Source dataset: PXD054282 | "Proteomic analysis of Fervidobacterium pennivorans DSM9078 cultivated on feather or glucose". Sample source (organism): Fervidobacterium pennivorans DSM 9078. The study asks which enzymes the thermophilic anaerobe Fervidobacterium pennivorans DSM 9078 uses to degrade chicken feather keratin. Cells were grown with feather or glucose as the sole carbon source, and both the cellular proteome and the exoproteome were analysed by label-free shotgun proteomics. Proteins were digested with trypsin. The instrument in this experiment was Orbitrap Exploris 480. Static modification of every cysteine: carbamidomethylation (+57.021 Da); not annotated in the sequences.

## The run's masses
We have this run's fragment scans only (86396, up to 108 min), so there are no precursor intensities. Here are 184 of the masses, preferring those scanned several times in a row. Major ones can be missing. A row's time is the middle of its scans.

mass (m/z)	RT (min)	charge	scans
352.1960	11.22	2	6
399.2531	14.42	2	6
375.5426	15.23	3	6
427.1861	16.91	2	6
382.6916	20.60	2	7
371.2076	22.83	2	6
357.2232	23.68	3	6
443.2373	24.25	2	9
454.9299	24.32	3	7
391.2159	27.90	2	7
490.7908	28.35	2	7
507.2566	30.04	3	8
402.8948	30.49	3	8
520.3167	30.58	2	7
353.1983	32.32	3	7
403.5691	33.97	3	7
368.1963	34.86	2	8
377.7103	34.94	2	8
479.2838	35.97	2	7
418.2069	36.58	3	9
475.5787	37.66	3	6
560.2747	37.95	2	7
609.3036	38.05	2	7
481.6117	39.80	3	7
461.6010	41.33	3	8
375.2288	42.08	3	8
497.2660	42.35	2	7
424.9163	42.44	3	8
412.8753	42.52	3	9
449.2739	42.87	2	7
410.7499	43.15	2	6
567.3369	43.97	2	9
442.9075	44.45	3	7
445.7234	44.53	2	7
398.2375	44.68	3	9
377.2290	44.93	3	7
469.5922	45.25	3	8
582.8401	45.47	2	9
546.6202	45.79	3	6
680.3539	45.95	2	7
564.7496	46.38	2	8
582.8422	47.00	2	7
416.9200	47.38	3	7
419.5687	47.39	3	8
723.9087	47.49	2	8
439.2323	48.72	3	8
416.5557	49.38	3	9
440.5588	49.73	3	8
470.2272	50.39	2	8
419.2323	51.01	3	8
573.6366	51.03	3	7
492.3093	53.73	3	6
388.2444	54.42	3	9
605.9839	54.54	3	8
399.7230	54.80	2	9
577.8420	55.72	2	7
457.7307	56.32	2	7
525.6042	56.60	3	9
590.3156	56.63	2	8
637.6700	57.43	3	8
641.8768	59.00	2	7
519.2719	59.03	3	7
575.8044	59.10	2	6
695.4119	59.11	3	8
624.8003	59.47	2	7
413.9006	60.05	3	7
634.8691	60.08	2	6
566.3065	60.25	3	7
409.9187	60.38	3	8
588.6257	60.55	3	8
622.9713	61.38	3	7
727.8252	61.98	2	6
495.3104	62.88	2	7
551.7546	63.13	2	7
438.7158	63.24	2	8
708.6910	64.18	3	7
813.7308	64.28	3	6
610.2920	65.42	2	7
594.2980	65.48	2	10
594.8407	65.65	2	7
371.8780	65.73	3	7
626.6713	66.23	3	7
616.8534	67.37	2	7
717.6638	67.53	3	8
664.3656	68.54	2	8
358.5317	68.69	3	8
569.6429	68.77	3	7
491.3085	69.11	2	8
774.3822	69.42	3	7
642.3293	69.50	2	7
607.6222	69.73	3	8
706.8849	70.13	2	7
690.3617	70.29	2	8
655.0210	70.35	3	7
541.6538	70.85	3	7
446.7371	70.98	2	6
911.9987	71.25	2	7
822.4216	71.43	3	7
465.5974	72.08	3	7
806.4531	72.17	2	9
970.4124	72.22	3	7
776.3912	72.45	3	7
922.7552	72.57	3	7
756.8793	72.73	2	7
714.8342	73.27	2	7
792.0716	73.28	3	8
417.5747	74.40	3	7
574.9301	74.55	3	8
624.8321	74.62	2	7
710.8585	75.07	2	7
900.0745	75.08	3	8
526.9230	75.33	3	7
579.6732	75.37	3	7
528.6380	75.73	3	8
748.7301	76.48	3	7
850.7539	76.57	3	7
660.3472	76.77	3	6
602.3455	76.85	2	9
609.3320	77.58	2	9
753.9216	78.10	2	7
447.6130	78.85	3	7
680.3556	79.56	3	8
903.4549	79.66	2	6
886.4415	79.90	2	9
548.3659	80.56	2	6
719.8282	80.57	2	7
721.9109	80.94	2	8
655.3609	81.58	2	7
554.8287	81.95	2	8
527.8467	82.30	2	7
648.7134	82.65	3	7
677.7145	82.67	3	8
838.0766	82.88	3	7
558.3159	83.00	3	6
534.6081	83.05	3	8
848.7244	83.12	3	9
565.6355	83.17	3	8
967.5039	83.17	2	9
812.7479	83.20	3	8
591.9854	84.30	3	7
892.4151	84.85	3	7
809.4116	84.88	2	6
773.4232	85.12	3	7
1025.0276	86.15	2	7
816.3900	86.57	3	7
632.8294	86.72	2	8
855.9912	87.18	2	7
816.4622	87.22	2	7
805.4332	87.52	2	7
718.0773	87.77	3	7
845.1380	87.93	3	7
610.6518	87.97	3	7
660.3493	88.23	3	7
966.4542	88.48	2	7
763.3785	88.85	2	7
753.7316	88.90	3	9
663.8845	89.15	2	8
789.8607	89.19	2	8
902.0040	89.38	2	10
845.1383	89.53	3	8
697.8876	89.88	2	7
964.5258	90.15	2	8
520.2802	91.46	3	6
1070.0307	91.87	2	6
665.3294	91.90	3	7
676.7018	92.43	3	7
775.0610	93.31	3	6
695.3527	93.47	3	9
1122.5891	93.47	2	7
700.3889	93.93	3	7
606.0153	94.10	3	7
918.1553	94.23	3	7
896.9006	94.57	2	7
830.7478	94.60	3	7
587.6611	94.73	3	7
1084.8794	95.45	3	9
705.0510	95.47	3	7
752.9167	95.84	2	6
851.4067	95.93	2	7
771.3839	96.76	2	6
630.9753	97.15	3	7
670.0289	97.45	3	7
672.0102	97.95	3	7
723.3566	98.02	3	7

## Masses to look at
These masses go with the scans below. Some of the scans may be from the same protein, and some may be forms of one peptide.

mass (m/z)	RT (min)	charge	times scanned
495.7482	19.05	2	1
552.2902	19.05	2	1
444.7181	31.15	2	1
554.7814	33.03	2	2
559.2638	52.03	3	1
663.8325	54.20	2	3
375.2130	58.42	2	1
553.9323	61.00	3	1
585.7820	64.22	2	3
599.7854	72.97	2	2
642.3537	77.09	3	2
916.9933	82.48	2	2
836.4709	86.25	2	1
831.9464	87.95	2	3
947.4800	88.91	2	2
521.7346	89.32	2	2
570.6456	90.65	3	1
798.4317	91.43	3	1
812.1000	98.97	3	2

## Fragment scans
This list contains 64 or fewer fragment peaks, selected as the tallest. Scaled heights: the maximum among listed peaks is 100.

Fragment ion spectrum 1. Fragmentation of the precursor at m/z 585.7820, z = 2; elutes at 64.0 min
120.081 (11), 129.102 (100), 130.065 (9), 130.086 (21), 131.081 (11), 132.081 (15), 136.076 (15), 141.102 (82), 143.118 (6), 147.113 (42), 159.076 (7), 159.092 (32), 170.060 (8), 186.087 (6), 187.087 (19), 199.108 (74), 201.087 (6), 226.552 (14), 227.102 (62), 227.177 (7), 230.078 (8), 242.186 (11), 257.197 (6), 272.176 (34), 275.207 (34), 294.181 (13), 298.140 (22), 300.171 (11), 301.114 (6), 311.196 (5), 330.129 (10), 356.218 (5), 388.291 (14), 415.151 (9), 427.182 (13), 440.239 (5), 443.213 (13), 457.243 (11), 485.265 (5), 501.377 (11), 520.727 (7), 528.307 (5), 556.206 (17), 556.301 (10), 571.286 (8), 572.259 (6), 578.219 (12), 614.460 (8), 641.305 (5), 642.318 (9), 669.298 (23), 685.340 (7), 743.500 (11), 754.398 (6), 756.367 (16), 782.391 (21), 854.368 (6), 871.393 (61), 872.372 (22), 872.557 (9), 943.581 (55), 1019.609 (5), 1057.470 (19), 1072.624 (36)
Interpreted peaks: 147.113: y1 +K, 294.181: y2 +F, 457.243: y3 +Y, 571.286: y4 +N, 642.318: y5 +A, 756.367: y6 +N, 871.393: y7 +D, 1057.470: y8 +W, 300.171: b2 +LW, 129.102: y1-H2O, 130.086: y1-NH3, 854.368: y7-NH3, 520.727: y8-NH3 2+, 272.176: a2, 301.114: int. DNA, 120.081: imm F, 136.076: imm Y, 159.092: imm W
Top candidate: LWDNANYFK
Conf.: 99%

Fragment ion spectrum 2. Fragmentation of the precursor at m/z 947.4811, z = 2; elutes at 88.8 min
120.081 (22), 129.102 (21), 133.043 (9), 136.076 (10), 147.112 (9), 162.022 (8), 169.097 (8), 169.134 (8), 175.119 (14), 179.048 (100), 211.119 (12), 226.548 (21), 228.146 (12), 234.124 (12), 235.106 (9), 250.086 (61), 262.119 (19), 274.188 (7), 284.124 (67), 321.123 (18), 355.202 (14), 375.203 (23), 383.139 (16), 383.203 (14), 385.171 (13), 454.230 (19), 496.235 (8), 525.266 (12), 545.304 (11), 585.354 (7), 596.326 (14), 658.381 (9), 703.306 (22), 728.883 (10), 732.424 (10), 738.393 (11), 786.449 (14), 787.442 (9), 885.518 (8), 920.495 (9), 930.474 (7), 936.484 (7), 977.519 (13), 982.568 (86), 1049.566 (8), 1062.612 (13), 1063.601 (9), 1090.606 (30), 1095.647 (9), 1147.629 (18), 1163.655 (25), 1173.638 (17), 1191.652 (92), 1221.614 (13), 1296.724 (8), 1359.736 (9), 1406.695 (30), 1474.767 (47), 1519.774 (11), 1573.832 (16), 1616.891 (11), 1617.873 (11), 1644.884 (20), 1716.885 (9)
Interpreted peaks: 179.048: y1 +C, 250.086: y2 +A, 321.123: y3 +A, 703.306: y7, 228.146: b2 +AR, 585.354: b5 +PFL, 732.424: b6 +F, 920.495: b8 +ST, 977.519: b9 +G, 1090.606: b10 +L, 1191.652: b11 +T, 596.326: b11 2+, 1359.736: b13 +PA, 1474.767: b14 +D, 1573.832: b15 +V, 1644.884: b16 +A, 211.119: b2-NH3, 1173.638: b11-H2O, 728.883: b14-H2O 2+, 1062.612: a10, 1163.655: a11, 169.097: int. PA, 235.106: int. FS, 284.124: int. PAD, 385.171: int. TPAD, 454.230: int. PADVA, 525.266: int. PADVAA, 120.081: imm F, 133.043: imm C(cam)
Top candidate: ARPFLFSTGLTPADVAAC
Conf.: 99%

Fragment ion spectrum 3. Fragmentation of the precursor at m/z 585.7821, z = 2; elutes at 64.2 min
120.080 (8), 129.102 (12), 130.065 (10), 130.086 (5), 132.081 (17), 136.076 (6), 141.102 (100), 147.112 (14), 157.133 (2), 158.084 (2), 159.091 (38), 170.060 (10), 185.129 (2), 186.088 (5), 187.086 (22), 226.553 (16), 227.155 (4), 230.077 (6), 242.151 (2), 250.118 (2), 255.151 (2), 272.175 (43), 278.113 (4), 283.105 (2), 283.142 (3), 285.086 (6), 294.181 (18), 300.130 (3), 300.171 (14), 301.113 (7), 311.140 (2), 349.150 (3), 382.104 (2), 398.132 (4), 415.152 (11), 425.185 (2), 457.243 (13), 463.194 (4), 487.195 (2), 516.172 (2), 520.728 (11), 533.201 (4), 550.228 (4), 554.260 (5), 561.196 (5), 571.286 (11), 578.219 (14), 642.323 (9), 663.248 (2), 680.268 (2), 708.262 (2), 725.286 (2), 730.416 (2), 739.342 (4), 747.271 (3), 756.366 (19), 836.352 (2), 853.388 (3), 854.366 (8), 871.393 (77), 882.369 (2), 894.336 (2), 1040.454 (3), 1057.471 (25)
The same precursor as scan 1 and at about the same time. Recurring here: that scan's y1, y2, y3, y4, y5, y6, y7 and y8.
Interpreted peaks: 147.112: y1 +K, 294.181: y2 +F, 457.243: y3 +Y, 571.286: y4 +N, 642.323: y5 +A, 756.366: y6 +N, 871.393: y7 +D, 1057.471: y8 +W, 300.171: b2 +LW, 129.102: y1-H2O, 130.086: y1-NH3, 554.260: y4-NH3, 739.342: y6-NH3, 853.388: y7-H2O, 854.366: y7-NH3, 1040.454: y8-NH3, 520.728: y8-NH3 2+, 272.175: a2, 186.088: int. NA, 230.077: int. DN, 250.118: int. NY-CO, 278.113: int. NY, 283.142: int. YF-CO, 300.130: int. NAN, 301.113: int. DNA, 311.140: int. YF, 349.150: int. ANY, 463.194: int. NANY, 487.195: int. WDNA, 120.080: imm F, 136.076: imm Y, 159.091: imm W
Top candidate: LWDNANYFK
Conf.: 99%

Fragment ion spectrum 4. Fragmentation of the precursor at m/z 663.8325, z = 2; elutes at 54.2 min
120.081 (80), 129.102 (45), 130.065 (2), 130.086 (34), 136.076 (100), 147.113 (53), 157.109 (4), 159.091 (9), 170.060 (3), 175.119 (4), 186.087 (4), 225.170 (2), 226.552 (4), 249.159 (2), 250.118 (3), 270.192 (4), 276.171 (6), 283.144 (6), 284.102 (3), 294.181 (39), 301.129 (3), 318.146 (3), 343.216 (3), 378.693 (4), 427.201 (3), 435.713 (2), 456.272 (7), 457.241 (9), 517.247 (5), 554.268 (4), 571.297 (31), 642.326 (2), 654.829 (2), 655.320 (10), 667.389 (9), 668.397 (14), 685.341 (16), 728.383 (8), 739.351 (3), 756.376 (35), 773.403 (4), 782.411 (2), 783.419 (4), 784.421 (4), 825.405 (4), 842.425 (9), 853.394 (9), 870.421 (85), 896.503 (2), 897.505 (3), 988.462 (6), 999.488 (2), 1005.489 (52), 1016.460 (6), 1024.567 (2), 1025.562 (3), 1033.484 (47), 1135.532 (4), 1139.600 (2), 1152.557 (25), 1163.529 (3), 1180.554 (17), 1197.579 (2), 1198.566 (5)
Against scan 3, the neutral mass is about 156.10 Da heavier. Recurring here: that scan's y1, y2, y3 and y5. Shifted by that mass: that scan's b2 to 456.272 (b3 here).
Interpreted peaks: 147.113: y1 +K, 294.181: y2 +F, 457.241: y3 +Y, 642.326: y5 +AN, 270.192: b2 +RL, 456.272: b3 +W, 571.297: b4 +D, 685.341: b5 +N, 756.376: b6 +A, 378.693: b6 2+, 870.421: b7 +N, 435.713: b7 2+, 1033.484: b8 +Y, 517.247: b8 2+, 1180.554: b9 +F, 129.102: y1-H2O, 130.086: y1-NH3, 276.171: y2-H2O, 554.268: b4-NH3, 739.351: b6-NH3, 853.394: b7-NH3, 427.201: b7-NH3 2+, 1016.460: b8-NH3, 1163.529: b9-NH3, 728.383: a6, 842.425: a7, 1005.489: a8, 1152.557: a9, 654.829: precursor-H2O 2+, 655.320: precursor-NH3 2+, 186.087: int. NA, 120.081: imm F, 136.076: imm Y, 159.091: imm W
Top candidate: RLWDNANYFK
Conf.: 99%

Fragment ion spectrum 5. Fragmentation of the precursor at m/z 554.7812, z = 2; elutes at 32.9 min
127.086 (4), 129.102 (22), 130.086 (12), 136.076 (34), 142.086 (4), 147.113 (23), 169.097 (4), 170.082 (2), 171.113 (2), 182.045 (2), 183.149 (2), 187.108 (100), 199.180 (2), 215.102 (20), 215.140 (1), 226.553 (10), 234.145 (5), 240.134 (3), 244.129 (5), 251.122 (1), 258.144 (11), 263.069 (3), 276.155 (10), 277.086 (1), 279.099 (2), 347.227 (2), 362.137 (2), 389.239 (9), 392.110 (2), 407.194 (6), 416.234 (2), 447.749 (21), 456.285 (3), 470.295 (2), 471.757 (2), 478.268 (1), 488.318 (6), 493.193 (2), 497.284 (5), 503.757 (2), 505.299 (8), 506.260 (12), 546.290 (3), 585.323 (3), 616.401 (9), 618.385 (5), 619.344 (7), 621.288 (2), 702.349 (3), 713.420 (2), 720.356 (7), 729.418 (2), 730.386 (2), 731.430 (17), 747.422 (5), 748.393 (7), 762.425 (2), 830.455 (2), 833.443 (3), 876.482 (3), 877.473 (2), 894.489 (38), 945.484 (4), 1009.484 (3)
Interpreted peaks: 147.113: y1 +K, 234.145: y2 +S, 347.227: y3 +L, 505.299: y5 +GT, 618.385: y6 +I, 747.422: y7 +E, 1009.484: y9 +DM[+15.9949], 215.102: b2 +VD, 362.137: b3 +M[+15.9949], 129.102: y1-H2O, 130.086: y1-NH3, 729.418: y7-H2O, 830.455: y8-CH4SO, 945.484: y9-CH4SO, 187.108: a2, 392.110: int. DM[+15.9949]E
Top candidate: VDM[+15.9949]EIGTLSK
Conf.: 99%

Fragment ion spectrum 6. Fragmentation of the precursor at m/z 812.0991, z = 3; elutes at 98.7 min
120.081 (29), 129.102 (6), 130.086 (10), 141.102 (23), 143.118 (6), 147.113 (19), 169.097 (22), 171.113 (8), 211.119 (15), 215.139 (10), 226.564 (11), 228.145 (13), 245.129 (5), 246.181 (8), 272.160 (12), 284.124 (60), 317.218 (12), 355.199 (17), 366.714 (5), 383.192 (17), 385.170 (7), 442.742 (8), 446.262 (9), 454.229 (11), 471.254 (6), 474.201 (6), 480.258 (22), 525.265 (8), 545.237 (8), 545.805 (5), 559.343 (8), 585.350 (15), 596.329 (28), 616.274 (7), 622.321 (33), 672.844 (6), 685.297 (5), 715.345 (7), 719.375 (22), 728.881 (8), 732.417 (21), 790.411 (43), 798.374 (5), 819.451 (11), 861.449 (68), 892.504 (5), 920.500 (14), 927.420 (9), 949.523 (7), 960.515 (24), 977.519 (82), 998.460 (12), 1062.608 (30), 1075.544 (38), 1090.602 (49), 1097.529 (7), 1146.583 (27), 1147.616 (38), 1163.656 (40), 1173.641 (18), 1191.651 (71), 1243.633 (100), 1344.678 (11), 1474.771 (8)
Compared with scan 2, this peptide measures about 540.33 Da heavier. The peaks in common include scan 2's b5, b6, b8, b9, b10, b11, b11 2+ and b14. Moved by the same mass: that scan's y1 to 719.375 (y6 here), y2 to 790.411 (y7 here), y3 to 861.449 (y8 here), y7 to 1243.633 (y12 here).
Interpreted peaks: 147.113: y1 +K, 246.181: y2 +V, 317.218: y3 +A, 446.262: y4 +E, 559.343: y5 +L, 719.375: y6 +C, 790.411: y7 +A, 861.449: y8 +A, 960.515: y9 +V, 1075.544: y10 +D, 1146.583: y11 +A, 1243.633: y12 +P, 622.321: y12 2+, 1344.678: y13 +T, 672.844: y13 2+, 228.145: b2 +AR, 585.350: b5 +PFL, 732.417: b6 +F, 366.714: b6 2+, 819.451: b7 +S, 920.500: b8 +T, 977.519: b9 +G, 1090.602: b10 +L, 545.805: b10 2+, 1191.651: b11 +T, 596.329: b11 2+, 1474.771: b14 +PAD, 129.102: y1-H2O, 130.086: y1-NH3, 211.119: b2-NH3, 480.258: b9-H2O 2+, 1173.641: b11-H2O, 728.881: b14-H2O 2+, 892.504: a8, 949.523: a9, 1062.608: a10, 1163.656: a11, 141.102: int. PA-CO, 143.118: int. GL-CO, 169.097: int. PA, 171.113: int. GL, 215.139: int. LT, 245.129: int. PF, 272.160: int. TGL, 284.124: int. PAD, 383.192: int. PADV, 385.170: int. TPAD, 454.229: int. PADVA, 474.201: int. ACLE, 525.265: int. PADVAA, 120.081: imm F
Top candidate: ARPFLFSTGLTPADVAACLEAVK
Conf.: 99%

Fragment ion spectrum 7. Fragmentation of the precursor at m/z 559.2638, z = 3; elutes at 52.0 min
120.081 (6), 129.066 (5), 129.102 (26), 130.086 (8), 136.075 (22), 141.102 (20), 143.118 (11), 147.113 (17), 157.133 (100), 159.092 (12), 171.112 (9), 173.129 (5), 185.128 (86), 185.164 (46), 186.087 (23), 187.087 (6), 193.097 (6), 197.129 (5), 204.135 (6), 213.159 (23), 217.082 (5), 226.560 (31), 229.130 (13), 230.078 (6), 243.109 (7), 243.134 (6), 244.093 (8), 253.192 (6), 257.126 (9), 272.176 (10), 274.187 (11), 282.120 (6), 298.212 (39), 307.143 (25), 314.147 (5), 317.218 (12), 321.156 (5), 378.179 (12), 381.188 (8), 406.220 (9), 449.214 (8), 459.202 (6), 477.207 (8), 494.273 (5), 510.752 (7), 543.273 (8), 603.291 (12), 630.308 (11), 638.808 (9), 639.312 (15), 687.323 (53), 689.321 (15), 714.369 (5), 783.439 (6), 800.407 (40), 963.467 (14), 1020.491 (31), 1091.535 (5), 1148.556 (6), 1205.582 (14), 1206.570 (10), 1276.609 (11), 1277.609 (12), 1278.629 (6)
Interpreted peaks: 147.113: y1 +K, 129.102: y1-H2O, 130.086: y1-NH3, 272.176: a2, 120.081: imm F, 136.075: imm Y, 159.092: imm W
Top candidate: LWDNANYFKTEM[+15.9949]K
Conf.: 60%
Apparently also in the isolation window: AILVAGGAGYIGSHVCK, 3+, precursor 558.30. Ions: 185.128: b2, 298.212: b3, 307.143: y2, 543.273: y4, 630.308: y5, 687.323: y6, 800.407: y7, 963.467: y8, 1020.491: y9, 1091.535: y10, 1148.556: y11, 1276.609: y13

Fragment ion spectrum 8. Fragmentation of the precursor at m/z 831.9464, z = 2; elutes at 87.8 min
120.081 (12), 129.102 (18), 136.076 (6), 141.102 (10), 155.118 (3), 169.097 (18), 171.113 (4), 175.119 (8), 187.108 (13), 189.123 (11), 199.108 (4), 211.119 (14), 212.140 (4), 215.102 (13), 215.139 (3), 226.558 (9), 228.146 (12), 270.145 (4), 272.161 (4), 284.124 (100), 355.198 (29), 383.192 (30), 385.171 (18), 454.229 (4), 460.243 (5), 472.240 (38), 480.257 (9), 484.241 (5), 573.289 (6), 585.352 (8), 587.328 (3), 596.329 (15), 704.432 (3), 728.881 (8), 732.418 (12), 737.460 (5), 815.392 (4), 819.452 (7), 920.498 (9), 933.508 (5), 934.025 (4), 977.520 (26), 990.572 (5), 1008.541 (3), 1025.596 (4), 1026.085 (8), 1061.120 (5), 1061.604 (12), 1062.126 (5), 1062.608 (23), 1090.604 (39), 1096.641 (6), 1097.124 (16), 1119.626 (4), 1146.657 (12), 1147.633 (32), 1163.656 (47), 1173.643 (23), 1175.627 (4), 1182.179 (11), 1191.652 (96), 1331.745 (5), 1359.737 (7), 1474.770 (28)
Against scan 2, this peptide measures about 231.07 Da lighter. Shared peaks include scan 2's b6, b8, b9, b10, b11, b11 2+, b13 and b14. Shifted by that mass: that scan's y7 to 472.240 (y5 here).
Interpreted peaks: 189.123: y2 +VA, 472.240: y5 +PAD, 573.289: y6 +T, 228.146: b2 +AR, 585.352: b5 +PFL, 732.418: b6 +F, 819.452: b7 +S, 920.498: b8 +T, 977.520: b9 +G, 1090.604: b10 +L, 1191.652: b11 +T, 596.329: b11 2+, 1359.737: b13 +PA, 1474.770: b14 +D, 171.113: y2-H2O, 454.229: y5-H2O, 211.119: b2-NH3, 480.257: b9-H2O 2+, 1173.643: b11-H2O, 587.328: b11-H2O 2+, 728.881: b14-H2O 2+, 1062.608: a10, 1163.656: a11, 1331.745: a13, 141.102: int. PA-CO, 169.097: int. PA, 187.108: int. DV-CO, 199.108: int. TP, 215.102: int. DV, 215.139: int. LT, 270.145: int. TPA, 272.161: int. TGL, 284.124: int. PAD, 383.192: int. PADV, 385.171: int. TPAD, 120.081: imm F
Top candidate: ARPFLFSTGLTPADVA
Conf.: 99%

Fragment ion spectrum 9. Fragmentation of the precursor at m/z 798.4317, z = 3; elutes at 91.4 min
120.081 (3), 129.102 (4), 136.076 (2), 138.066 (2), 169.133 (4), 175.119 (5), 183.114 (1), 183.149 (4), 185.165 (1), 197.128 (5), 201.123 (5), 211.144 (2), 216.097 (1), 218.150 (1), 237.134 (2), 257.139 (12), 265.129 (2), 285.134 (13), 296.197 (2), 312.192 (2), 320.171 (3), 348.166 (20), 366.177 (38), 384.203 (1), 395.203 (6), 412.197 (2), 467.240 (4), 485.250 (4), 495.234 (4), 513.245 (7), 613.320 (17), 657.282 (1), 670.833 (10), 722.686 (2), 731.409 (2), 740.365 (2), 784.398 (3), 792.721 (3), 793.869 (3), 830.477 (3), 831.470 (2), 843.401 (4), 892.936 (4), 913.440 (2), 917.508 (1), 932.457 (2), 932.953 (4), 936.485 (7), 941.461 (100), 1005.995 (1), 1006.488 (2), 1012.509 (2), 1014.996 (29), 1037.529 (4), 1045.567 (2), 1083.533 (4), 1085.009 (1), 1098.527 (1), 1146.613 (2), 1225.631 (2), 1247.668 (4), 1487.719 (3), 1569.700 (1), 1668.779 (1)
Interpreted peaks: 218.150: y2 +AK, 740.365: y6, 936.485: y8 +PV, 1037.529: y9 +T, 1247.668: y11 +PI, 731.409: b7, 830.477: b8 +V, 917.508: b9 +S, 1045.567: b10 +Q, 1146.613: b11 +T, 129.102: y1-H2O, 201.123: y2-NH3, 120.081: imm F, 136.076: imm Y
Top candidate: KLGFDLGVSQTPITPVMLYDAK
Conf.: 90%

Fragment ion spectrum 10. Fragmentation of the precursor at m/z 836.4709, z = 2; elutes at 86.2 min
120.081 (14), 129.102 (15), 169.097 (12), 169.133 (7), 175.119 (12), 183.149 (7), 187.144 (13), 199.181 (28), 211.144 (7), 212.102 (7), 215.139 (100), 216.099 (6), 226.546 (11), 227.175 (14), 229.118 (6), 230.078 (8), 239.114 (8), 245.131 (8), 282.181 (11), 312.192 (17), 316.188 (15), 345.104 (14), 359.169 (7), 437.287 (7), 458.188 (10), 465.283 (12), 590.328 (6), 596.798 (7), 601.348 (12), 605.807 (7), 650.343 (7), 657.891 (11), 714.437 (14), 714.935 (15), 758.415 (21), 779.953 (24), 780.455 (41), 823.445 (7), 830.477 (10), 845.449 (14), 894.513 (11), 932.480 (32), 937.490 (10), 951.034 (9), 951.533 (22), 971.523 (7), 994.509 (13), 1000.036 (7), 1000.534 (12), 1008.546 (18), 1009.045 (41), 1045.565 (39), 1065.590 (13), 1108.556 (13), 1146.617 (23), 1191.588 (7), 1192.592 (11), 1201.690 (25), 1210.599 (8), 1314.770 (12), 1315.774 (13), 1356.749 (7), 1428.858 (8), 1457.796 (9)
Compared with scan 9, the neutral mass is about 721.35 Da lighter. Shared peaks include scan 9's b8, b10 and b11. Shifted by that mass: that scan's y8 to 215.139 (y2 here), y9 to 316.188 (y3 here).
Interpreted peaks: 215.139: y2 +PV, 316.188: y3 +T, 830.477: b8, 1045.565: b10 +SQ, 1146.617: b11 +T, 1356.749: b13 +PI, 1457.796: b14 +T, 282.181: b3-NH3, 312.192: int. TPI, 120.081: imm F
Top candidate: KLGFDLGVSQTPITPV
Conf.: 75%

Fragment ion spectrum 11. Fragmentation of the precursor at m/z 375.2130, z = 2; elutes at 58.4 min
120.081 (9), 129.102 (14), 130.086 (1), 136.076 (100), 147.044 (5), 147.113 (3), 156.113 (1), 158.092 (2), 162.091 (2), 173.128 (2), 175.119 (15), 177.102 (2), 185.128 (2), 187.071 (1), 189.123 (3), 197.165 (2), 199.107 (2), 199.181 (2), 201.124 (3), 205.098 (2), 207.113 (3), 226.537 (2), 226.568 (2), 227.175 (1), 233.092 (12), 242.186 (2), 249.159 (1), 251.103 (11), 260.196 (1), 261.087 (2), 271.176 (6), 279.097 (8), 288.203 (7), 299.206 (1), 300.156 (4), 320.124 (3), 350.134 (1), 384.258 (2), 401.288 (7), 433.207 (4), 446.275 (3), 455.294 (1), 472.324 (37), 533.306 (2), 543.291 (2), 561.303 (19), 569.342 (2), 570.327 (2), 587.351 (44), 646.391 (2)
Interpreted peaks: 189.123: y2 +LG, 242.186: b2 +KL, 299.206: b3 +G, 446.275: b4 +F, 561.303: b5 +D, 433.207: y4-H2O, 543.291: b5-H2O, 533.306: a5, 120.081: imm F
Top candidate: KLGFDLG
Conf.: 15%
Also possible: KLGFDIG, probability 15%
Leucine and isoleucine cannot be told apart here.

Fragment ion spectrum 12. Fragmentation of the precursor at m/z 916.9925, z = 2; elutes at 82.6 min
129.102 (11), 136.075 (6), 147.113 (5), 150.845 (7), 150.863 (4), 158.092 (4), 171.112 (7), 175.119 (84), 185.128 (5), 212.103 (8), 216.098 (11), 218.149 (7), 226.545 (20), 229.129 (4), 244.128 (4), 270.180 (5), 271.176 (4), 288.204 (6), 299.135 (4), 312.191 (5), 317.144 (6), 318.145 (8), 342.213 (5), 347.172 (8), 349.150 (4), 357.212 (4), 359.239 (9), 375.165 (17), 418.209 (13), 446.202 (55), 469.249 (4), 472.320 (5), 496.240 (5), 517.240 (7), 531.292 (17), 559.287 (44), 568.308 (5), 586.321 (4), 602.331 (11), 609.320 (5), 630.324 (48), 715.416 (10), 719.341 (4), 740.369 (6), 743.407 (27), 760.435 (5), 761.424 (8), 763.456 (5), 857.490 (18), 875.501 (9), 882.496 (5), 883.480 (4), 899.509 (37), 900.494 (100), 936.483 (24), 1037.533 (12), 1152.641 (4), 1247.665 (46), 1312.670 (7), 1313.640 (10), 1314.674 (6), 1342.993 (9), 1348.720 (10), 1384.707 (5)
Compared with scan 9, this peptide measures about 560.30 Da lighter. Recurring here: scan 9's y2, y6, y8, y9 and y11. Shifted by that mass: scan 9's b8 to 270.180 (b3 here), b9 to 357.212 (b4 here), b11 to 586.321 (b6 here).
Interpreted peaks: 147.113: y1 +K, 218.149: y2 +A, 496.240: y4 +YD, 609.320: y5 +L, 740.369: y6 +M, 936.483: y8 +PV, 1037.533: y9 +T, 1247.665: y11 +PI, 1348.720: y12 +T, 171.112: b2 +LG, 270.180: b3 +V, 357.212: b4 +S, 586.321: b6 +QT, 129.102: y1-H2O, 568.308: b6-H2O, 136.075: imm Y
Top candidate: LGVSQTPITPVMLYDAK
Conf.: 99%

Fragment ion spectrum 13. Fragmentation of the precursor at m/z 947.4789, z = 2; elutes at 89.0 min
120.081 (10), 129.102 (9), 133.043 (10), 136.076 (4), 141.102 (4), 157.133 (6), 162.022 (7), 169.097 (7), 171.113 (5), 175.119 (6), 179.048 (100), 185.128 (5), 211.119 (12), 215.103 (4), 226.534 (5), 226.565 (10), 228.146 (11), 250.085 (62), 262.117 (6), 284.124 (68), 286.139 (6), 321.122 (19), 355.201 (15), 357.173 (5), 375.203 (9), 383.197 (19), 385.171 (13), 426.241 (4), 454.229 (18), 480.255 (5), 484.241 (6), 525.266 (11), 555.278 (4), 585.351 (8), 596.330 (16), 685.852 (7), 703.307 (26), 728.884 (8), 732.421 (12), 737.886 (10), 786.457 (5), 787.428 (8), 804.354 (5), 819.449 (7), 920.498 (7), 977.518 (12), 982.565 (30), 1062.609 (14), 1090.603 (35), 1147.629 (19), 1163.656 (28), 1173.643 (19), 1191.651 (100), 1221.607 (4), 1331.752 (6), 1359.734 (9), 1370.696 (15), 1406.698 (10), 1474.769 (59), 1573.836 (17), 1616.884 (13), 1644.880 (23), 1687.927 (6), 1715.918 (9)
The same precursor as scan 2 and at about the same time. Recurring here: scan 2's b13, b14, b15, b16, y1, y2, y3 and y7.
Interpreted peaks: 179.048: y1 +C, 250.085: y2 +A, 321.122: y3 +A, 703.307: y7, 804.354: y8 +T, 228.146: b2 +AR, 585.351: b5 +PFL, 732.421: b6 +F, 819.449: b7 +S, 920.498: b8 +T, 977.518: b9 +G, 1090.603: b10 +L, 1191.651: b11 +T, 596.330: b11 2+, 1359.734: b13 +PA, 1474.769: b14 +D, 737.886: b14 2+, 1573.836: b15 +V, 787.428: b15 2+, 1644.880: b16 +A, 1715.918: b17 +A, 211.119: b2-NH3, 480.255: b9-H2O 2+, 1173.643: b11-H2O, 728.884: b14-H2O 2+, 1062.609: a10, 1163.656: a11, 1331.752: a13, 1616.884: a16, 141.102: int. PA-CO, 169.097: int. PA, 171.113: int. GL, 215.103: int. DV, 284.124: int. PAD, 286.139: int. ADV, 385.171: int. TPAD, 454.229: int. PADVA, 525.266: int. PADVAA, 120.081: imm F, 133.043: imm C(cam)
Top candidate: ARPFLFSTGLTPADVAAC
Conf.: 99%

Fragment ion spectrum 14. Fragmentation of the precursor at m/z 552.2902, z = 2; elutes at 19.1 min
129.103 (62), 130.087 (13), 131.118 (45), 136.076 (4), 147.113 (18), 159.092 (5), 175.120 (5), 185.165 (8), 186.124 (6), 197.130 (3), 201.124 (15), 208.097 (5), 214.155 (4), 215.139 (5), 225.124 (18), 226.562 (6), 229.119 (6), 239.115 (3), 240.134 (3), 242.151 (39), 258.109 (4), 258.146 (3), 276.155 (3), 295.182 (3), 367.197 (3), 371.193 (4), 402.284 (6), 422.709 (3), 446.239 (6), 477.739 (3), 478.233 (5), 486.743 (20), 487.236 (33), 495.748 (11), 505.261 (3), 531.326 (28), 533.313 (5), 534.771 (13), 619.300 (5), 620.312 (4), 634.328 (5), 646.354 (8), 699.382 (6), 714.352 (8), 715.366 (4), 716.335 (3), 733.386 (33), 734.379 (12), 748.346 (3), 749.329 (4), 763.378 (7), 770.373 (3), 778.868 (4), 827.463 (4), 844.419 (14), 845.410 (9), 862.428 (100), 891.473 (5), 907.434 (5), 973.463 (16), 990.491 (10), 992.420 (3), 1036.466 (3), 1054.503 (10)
Interpreted peaks: 147.113: y1 +K, 402.284: y3 +RV, 531.326: y4 +E, 646.354: y5 +D, 733.386: y6 +S, 367.197: y6 2+, 862.428: y7 +E, 990.491: y8 +Q, 495.748: y8 2+, 242.151: b2 +LQ, 371.193: b3 +E, 129.103: y1-H2O, 130.087: y1-NH3, 844.419: y7-H2O, 845.410: y7-NH3, 422.709: y7-H2O 2+, 973.463: y8-NH3, 486.743: y8-H2O 2+, 487.236: y8-NH3 2+, 225.124: b2-NH3, 214.155: a2, 258.109: int. QE
Top candidate: LQESDERVK
Conf.: 99%

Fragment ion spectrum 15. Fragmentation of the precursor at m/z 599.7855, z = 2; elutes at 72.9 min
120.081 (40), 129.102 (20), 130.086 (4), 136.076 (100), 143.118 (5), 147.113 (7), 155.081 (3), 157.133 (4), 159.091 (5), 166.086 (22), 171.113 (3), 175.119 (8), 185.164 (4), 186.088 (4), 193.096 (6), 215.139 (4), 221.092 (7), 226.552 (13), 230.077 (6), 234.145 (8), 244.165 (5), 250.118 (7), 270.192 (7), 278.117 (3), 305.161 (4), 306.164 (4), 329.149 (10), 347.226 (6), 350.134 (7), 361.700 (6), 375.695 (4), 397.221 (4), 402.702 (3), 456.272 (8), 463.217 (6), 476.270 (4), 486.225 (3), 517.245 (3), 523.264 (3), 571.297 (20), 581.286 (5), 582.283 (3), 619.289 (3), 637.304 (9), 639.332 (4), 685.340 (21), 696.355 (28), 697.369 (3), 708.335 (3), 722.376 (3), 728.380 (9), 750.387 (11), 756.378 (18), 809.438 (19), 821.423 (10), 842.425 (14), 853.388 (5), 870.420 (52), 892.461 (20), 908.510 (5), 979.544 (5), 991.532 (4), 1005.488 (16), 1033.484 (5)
Compared with scan 4, the neutral mass is about 128.09 Da lighter. Recurring here: scan 4's b2, b3, b4, b5, b6, b7, b8 and b8 2+. Moved by the same mass: that scan's y2 to 166.086 (y1 here), y3 to 329.149 (y2 here).
Interpreted peaks: 166.086: y1 +F, 329.149: y2 +Y, 270.192: b2 +RL, 456.272: b3 +W, 571.297: b4 +D, 685.340: b5 +N, 756.378: b6 +A, 870.420: b7 +N, 1033.484: b8 +Y, 517.245: b8 2+, 853.388: b7-NH3, 728.380: a6, 842.425: a7, 1005.488: a8, 186.088: int. NA, 230.077: int. DN, 120.081: imm F, 136.076: imm Y, 159.091: imm W
Top candidate: RLWDNANYF
Conf.: 99%

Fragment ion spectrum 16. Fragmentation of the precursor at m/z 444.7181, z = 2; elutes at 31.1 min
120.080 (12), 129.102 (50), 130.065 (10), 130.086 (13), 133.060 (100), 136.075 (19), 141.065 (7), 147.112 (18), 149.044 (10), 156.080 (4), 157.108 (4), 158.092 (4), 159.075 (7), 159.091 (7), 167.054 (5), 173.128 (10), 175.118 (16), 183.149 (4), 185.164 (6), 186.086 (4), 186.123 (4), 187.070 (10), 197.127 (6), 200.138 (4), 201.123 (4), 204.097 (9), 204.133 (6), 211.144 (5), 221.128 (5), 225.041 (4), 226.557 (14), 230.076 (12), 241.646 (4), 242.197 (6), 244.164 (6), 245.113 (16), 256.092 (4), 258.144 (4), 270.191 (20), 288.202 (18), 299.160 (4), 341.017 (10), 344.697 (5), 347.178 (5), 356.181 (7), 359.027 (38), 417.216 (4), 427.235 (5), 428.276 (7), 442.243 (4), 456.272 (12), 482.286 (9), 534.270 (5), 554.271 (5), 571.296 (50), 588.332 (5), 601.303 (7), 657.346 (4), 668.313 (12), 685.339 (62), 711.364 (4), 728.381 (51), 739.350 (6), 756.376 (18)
Against scan 15, the neutral mass is about 310.13 Da lighter. The peaks in common include scan 15's b2, b3, b4, b5 and b6.
Interpreted peaks: 133.060: y1 +N, 204.097: y2 +A, 270.191: b2 +RL, 456.272: b3 +W, 571.296: b4 +D, 685.339: b5 +N, 756.376: b6 +A, 186.086: y2-H2O, 187.070: y2-NH3, 554.271: b4-NH3, 668.313: b5-NH3, 739.350: b6-NH3, 242.197: a2, 428.276: a3, 657.346: a5, 728.381: a6, 230.076: int. DN, 159.091: imm W
Top candidate: RLWDNAN
Conf.: 98%

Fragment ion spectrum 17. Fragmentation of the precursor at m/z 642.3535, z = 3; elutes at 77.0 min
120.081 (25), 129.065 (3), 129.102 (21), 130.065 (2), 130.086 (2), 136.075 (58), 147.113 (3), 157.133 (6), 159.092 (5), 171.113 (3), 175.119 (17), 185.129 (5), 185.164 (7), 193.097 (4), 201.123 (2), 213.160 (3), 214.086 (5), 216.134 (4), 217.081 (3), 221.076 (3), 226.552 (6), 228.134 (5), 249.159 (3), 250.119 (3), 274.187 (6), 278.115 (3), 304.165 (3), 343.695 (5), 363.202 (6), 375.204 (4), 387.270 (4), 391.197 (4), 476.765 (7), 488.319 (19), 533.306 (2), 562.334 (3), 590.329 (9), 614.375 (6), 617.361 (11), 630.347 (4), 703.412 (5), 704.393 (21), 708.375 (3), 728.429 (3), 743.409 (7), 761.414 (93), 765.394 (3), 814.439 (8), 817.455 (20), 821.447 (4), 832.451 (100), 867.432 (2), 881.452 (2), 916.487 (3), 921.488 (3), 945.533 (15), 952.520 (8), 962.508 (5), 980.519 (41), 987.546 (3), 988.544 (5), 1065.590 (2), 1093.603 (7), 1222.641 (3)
Interpreted peaks: 175.119: y1 +R, 274.187: y2 +V, 387.270: y3 +L, 488.319: y4 +T, 617.361: y5 +E, 704.393: y6 +S, 761.414: y7 +G, 832.451: y8 +A, 945.533: y9 +I, 1222.641: y12 +GGY, 216.134: b2 +SK, 590.329: b6, 703.412: b7 +L, 817.455: b9 +GG, 980.519: b10 +Y, 1093.603: b11 +I, 814.439: y8-H2O, 343.695: b7-NH3 2+, 743.409: b8-NH3, 962.508: b10-H2O, 562.334: a6, 952.520: a10, 129.065: int. AG, 157.133: int. IA-CO, 171.113: int. LG, 185.129: int. IA, 185.164: int. VL-CO, 213.160: int. VL, 217.081: int. SE, 228.134: int. LGG, 278.115: int. GGY, 304.165: int. FGV, 375.204: int. AFGV, 391.197: int. LGGY, 120.081: imm F, 136.075: imm Y
Top candidate: SKAFGVLGGYIAGSETLVR
Conf.: 98%

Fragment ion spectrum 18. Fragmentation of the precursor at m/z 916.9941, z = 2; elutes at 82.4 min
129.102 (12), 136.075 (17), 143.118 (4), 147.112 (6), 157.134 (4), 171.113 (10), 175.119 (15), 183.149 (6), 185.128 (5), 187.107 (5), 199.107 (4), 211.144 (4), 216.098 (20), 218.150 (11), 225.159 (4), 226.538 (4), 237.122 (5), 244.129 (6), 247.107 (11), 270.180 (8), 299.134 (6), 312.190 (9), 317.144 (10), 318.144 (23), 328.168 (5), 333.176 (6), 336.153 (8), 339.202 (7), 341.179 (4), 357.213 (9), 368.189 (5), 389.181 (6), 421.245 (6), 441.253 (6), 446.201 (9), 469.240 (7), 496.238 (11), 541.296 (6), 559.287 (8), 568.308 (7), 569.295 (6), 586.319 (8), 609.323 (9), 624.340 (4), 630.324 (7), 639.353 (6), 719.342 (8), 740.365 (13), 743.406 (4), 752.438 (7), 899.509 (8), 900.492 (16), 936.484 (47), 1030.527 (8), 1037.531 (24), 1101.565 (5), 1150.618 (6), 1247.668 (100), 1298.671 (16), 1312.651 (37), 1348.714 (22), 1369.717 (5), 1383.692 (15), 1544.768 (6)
The same precursor as scan 12 and at about the same time. Shared peaks include scan 12's y2, y4, y5, y6, y8, y9, y11 and y12.
Interpreted peaks: 147.112: y1 +K, 218.150: y2 +A, 333.176: y3 +D, 496.238: y4 +Y, 609.323: y5 +L, 740.365: y6 +M, 936.484: y8 +PV, 1037.531: y9 +T, 1150.618: y10 +I, 1247.668: y11 +P, 624.340: y11 2+, 1348.714: y12 +T, 171.113: b2 +LG, 270.180: b3 +V, 357.213: b4 +S, 586.319: b6 +QT, 129.102: y1-H2O, 339.202: b4-H2O, 568.308: b6-H2O, 569.295: b6-NH3, 143.118: a2, 183.149: int. PI-CO, 187.107: int. VS, 199.107: int. TP, 211.144: int. PI, 216.098: int. SQ, 244.129: int. GVS, 299.134: int. SQT-H2O, 312.190: int. TPI, 317.144: int. SQT, 328.168: int. PVM, 441.253: int. PVML, 639.353: int. PITPVM, 719.342: int. PVMLYD, 136.075: imm Y
Top candidate: LGVSQTPITPVMLYDAK
Conf.: 99%

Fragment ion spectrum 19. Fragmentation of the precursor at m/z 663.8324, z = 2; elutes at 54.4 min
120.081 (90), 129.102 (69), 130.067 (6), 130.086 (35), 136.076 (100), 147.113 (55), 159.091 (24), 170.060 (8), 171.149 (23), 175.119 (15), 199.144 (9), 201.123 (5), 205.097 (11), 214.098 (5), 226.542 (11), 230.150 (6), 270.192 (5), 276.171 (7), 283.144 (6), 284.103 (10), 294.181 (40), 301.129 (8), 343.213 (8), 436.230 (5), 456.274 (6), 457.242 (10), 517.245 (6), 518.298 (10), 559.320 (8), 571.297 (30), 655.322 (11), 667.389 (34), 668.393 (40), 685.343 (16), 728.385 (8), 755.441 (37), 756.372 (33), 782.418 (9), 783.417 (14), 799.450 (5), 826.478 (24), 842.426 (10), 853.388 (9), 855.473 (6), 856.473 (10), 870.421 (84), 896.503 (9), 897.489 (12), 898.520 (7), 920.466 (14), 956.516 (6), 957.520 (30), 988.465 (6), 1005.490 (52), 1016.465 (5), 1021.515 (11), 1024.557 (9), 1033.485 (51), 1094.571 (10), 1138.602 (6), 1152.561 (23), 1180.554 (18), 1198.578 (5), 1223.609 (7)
Same precursor as scan 4 and at about the same time. The peaks in common include scan 4's b6, b7, b8, b8 2+, b9, y1, y2 and y3.
Interpreted peaks: 147.113: y1 +K, 294.181: y2 +F, 457.242: y3 +Y, 270.192: b2 +RL, 456.274: b3 +W, 571.297: b4 +D, 685.343: b5 +N, 756.372: b6 +A, 870.421: b7 +N, 1033.485: b8 +Y, 517.245: b8 2+, 1180.554: b9 +F, 129.102: y1-H2O, 130.086: y1-NH3, 276.171: y2-H2O, 853.388: b7-NH3, 1016.465: b8-NH3, 728.385: a6, 842.426: a7, 1005.490: a8, 1152.561: a9, 655.322: precursor-NH3 2+, 120.081: imm F, 136.076: imm Y, 159.091: imm W
Top candidate: RLWDNANYFK
Conf.: 99%

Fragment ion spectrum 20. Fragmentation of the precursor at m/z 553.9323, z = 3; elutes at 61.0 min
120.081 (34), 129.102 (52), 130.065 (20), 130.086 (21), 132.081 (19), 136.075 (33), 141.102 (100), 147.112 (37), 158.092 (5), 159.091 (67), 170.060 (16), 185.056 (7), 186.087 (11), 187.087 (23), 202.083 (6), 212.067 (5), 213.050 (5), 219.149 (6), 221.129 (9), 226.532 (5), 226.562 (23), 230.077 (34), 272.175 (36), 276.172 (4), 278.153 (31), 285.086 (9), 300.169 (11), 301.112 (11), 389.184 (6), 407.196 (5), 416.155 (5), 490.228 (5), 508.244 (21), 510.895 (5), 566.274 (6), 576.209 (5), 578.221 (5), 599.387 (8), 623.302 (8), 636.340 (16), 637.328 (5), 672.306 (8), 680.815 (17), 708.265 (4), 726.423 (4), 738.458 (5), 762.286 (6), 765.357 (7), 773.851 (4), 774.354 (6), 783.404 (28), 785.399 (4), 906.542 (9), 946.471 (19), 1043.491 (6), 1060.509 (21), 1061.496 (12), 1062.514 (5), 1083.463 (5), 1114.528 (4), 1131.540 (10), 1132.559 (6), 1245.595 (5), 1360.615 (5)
Relative to scan 3, the neutral mass is about 489.23 Da heavier. Recurring here: scan 3's b2 and y1. Shifted by that mass: that scan's y2 to 783.404 (y6 here), y3 to 946.471 (y7 here), y4 to 1060.509 (y8 here), y5 to 1131.540 (y9 here), y6 to 1245.595 (y10 here).
Interpreted peaks: 147.112: y1 +K, 278.153: y2 +M, 407.196: y3 +E, 508.244: y4 +T, 636.340: y5 +K, 783.404: y6 +F, 946.471: y7 +Y, 1060.509: y8 +N, 1131.540: y9 +A, 566.274: y9 2+, 1245.595: y10 +N, 623.302: y10 2+, 1360.615: y11 +D, 680.815: y11 2+, 773.851: y12 2+ +W, 300.169: b2 +LW, 129.102: y1-H2O, 130.086: y1-NH3, 389.184: y3-H2O, 490.228: y4-H2O, 1043.491: y8-NH3, 1114.528: y9-NH3, 672.306: y11-NH3 2+, 272.175: a2, 158.092: int. NA-CO, 186.087: int. NA, 202.083: int. DN-CO, 230.077: int. DN, 276.172: int. FK, 301.112: int. DNA, 416.155: int. WDN, 120.081: imm F, 136.075: imm Y, 159.091: imm W, 774.354: y12 2+ isotope
Top candidate: LWDNANYFKTEMK
Conf.: 99%

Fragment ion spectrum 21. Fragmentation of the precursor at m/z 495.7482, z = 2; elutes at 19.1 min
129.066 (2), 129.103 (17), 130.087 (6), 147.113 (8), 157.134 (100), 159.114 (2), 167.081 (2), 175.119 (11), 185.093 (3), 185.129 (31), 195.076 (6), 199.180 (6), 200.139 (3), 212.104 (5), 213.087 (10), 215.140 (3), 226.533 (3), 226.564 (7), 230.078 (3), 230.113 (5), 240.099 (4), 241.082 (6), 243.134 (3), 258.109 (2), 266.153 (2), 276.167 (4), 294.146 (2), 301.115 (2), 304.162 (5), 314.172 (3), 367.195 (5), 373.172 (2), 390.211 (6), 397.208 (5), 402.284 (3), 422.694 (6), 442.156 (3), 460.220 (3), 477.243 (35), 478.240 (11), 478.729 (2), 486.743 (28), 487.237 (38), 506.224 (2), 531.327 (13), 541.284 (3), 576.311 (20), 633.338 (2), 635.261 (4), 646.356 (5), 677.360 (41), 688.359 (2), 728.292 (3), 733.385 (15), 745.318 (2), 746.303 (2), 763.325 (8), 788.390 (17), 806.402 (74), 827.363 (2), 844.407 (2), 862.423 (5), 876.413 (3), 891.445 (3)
Relative to scan 14, the neutral mass is about 113.08 Da lighter. Shared peaks include scan 14's y1, y3, y4, y5, y6, y6 2+ and y7. Shifted by that mass: that scan's b3 to 258.109 (b2 here).
Interpreted peaks: 147.113: y1 +K, 402.284: y3 +RV, 531.327: y4 +E, 646.356: y5 +D, 733.385: y6 +S, 367.195: y6 2+, 862.423: y7 +E, 258.109: b2 +QE, 745.318: b6, 422.694: b7 2+ +V, 129.103: y1-H2O, 130.087: y1-NH3, 240.099: b2-H2O, 241.082: b2-NH3, 442.156: b4-H2O, 728.292: b6-NH3, 827.363: b7-NH3, 230.113: a2, 486.743: precursor-H2O 2+, 487.237: precursor-NH3 2+
Top candidate: QESDERVK
Conf.: 99%

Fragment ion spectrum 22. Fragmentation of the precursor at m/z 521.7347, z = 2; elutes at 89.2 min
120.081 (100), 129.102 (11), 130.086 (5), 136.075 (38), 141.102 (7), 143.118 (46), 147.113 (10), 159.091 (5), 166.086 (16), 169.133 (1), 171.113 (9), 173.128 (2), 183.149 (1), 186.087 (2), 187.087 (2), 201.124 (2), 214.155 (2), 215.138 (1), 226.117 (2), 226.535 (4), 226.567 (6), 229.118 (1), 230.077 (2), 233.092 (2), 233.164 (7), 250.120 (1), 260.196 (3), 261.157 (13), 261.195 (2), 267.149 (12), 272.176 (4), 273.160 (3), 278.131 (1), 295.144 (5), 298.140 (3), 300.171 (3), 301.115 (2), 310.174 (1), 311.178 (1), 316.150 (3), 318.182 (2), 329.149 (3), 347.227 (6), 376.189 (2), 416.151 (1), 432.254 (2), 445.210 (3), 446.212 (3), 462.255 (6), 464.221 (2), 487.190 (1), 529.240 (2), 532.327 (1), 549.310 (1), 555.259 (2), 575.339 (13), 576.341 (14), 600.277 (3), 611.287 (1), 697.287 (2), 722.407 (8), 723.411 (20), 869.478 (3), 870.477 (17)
Against scan 1, this peptide measures about 128.09 Da lighter. The peaks in common include that scan's b2. Shifted by that mass: scan 1's y2 to 166.086 (y1 here), y3 to 329.149 (y2 here).
Interpreted peaks: 166.086: y1 +F, 329.149: y2 +Y, 300.171: b2 +LW, 529.240: b4 +DN, 600.277: b5 +A, 697.287: b6-NH3, 272.176: a2, 301.115: int. DNA, 487.190: int. WDNA, 120.081: imm F, 136.075: imm Y, 159.091: imm W
Top candidate: LWDNANYF
Conf.: 65%

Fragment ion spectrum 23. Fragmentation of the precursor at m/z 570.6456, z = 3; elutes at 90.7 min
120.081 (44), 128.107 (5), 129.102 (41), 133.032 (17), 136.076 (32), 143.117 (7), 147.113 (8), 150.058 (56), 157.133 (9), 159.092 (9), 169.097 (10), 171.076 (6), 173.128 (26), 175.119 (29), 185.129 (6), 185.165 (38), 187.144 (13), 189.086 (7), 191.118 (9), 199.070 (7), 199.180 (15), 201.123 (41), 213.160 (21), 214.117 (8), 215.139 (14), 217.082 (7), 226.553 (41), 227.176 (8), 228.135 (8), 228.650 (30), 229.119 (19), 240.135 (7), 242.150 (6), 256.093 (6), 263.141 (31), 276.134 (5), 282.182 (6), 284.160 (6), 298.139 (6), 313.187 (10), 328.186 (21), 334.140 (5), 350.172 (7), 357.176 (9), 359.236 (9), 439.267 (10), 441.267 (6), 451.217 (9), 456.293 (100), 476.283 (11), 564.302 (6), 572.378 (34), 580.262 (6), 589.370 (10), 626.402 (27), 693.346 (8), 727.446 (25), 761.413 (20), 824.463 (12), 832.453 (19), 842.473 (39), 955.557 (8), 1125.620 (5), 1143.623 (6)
Compared with scan 17, the neutral mass is about 215.12 Da lighter. Recurring here: scan 17's y1, y7 and y8.
Interpreted peaks: 175.119: y1 +R, 761.413: y7, 832.453: y8 +A, 276.134: b3 +AFG, 191.118: a2, 120.081: imm F, 136.076: imm Y
Top candidate: AFGVLGGYIAGSETLVR
Conf.: 90%

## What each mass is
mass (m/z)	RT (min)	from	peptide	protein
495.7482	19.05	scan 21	QESDERVK	8-amino-7-ketopelargonate synthase (H9UDV1)
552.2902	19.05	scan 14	LQESDERVK	8-amino-7-ketopelargonate synthase (H9UDV1)
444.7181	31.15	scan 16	RLWDNAN	8-amino-7-ketopelargonate synthase (H9UDV1)
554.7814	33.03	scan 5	VDM[+15.9949]EIGTLSK	8-amino-7-ketopelargonate synthase (H9UDV1)
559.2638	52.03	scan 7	LWDNANYFKTEM[+15.9949]K (uncertain)	8-amino-7-ketopelargonate synthase (H9UDV1), if the peptide is right
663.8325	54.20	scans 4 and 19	RLWDNANYFK	8-amino-7-ketopelargonate synthase (H9UDV1)
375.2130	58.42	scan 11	KLGFDLG (only a guess)	8-amino-7-ketopelargonate synthase (H9UDV1), if the peptide is right
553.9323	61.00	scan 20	LWDNANYFKTEMK	8-amino-7-ketopelargonate synthase (H9UDV1)
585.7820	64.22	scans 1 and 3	LWDNANYFK	8-amino-7-ketopelargonate synthase (H9UDV1)
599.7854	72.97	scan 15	RLWDNANYF	8-amino-7-ketopelargonate synthase (H9UDV1)
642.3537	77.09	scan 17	SKAFGVLGGYIAGSETLVR	8-amino-7-ketopelargonate synthase (H9UDV1)
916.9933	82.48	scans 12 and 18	LGVSQTPITPVMLYDAK	8-amino-7-ketopelargonate synthase (H9UDV1)
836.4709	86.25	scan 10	KLGFDLGVSQTPITPV (uncertain)	8-amino-7-ketopelargonate synthase (H9UDV1), if the peptide is right
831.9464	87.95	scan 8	ARPFLFSTGLTPADVA	8-amino-7-ketopelargonate synthase (H9UDV1)
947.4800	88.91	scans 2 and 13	ARPFLFSTGLTPADVAAC	8-amino-7-ketopelargonate synthase (H9UDV1)
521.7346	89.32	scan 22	LWDNANYF (uncertain)	8-amino-7-ketopelargonate synthase (H9UDV1), if the peptide is right
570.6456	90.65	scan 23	AFGVLGGYIAGSETLVR	8-amino-7-ketopelargonate synthase (H9UDV1)
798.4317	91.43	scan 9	KLGFDLGVSQTPITPVMLYDAK	8-amino-7-ketopelargonate synthase (H9UDV1)
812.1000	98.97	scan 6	ARPFLFSTGLTPADVAACLEAVK	8-amino-7-ketopelargonate synthase (H9UDV1)

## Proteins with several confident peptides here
- Scans 1, 2, 3, 4, 5, 6, 8, 9, 12, 13, 14, 15, 16, 17, 18, 19, 20, 21 and 23: 15 peptides of 8-amino-7-ketopelargonate synthase (Ferpe_1636, H9UDV1). These scans cover residues 234-260, 266-288 and 290-334 of its 395 residues. Scans 7, 10, 11 and 22 may belong here too.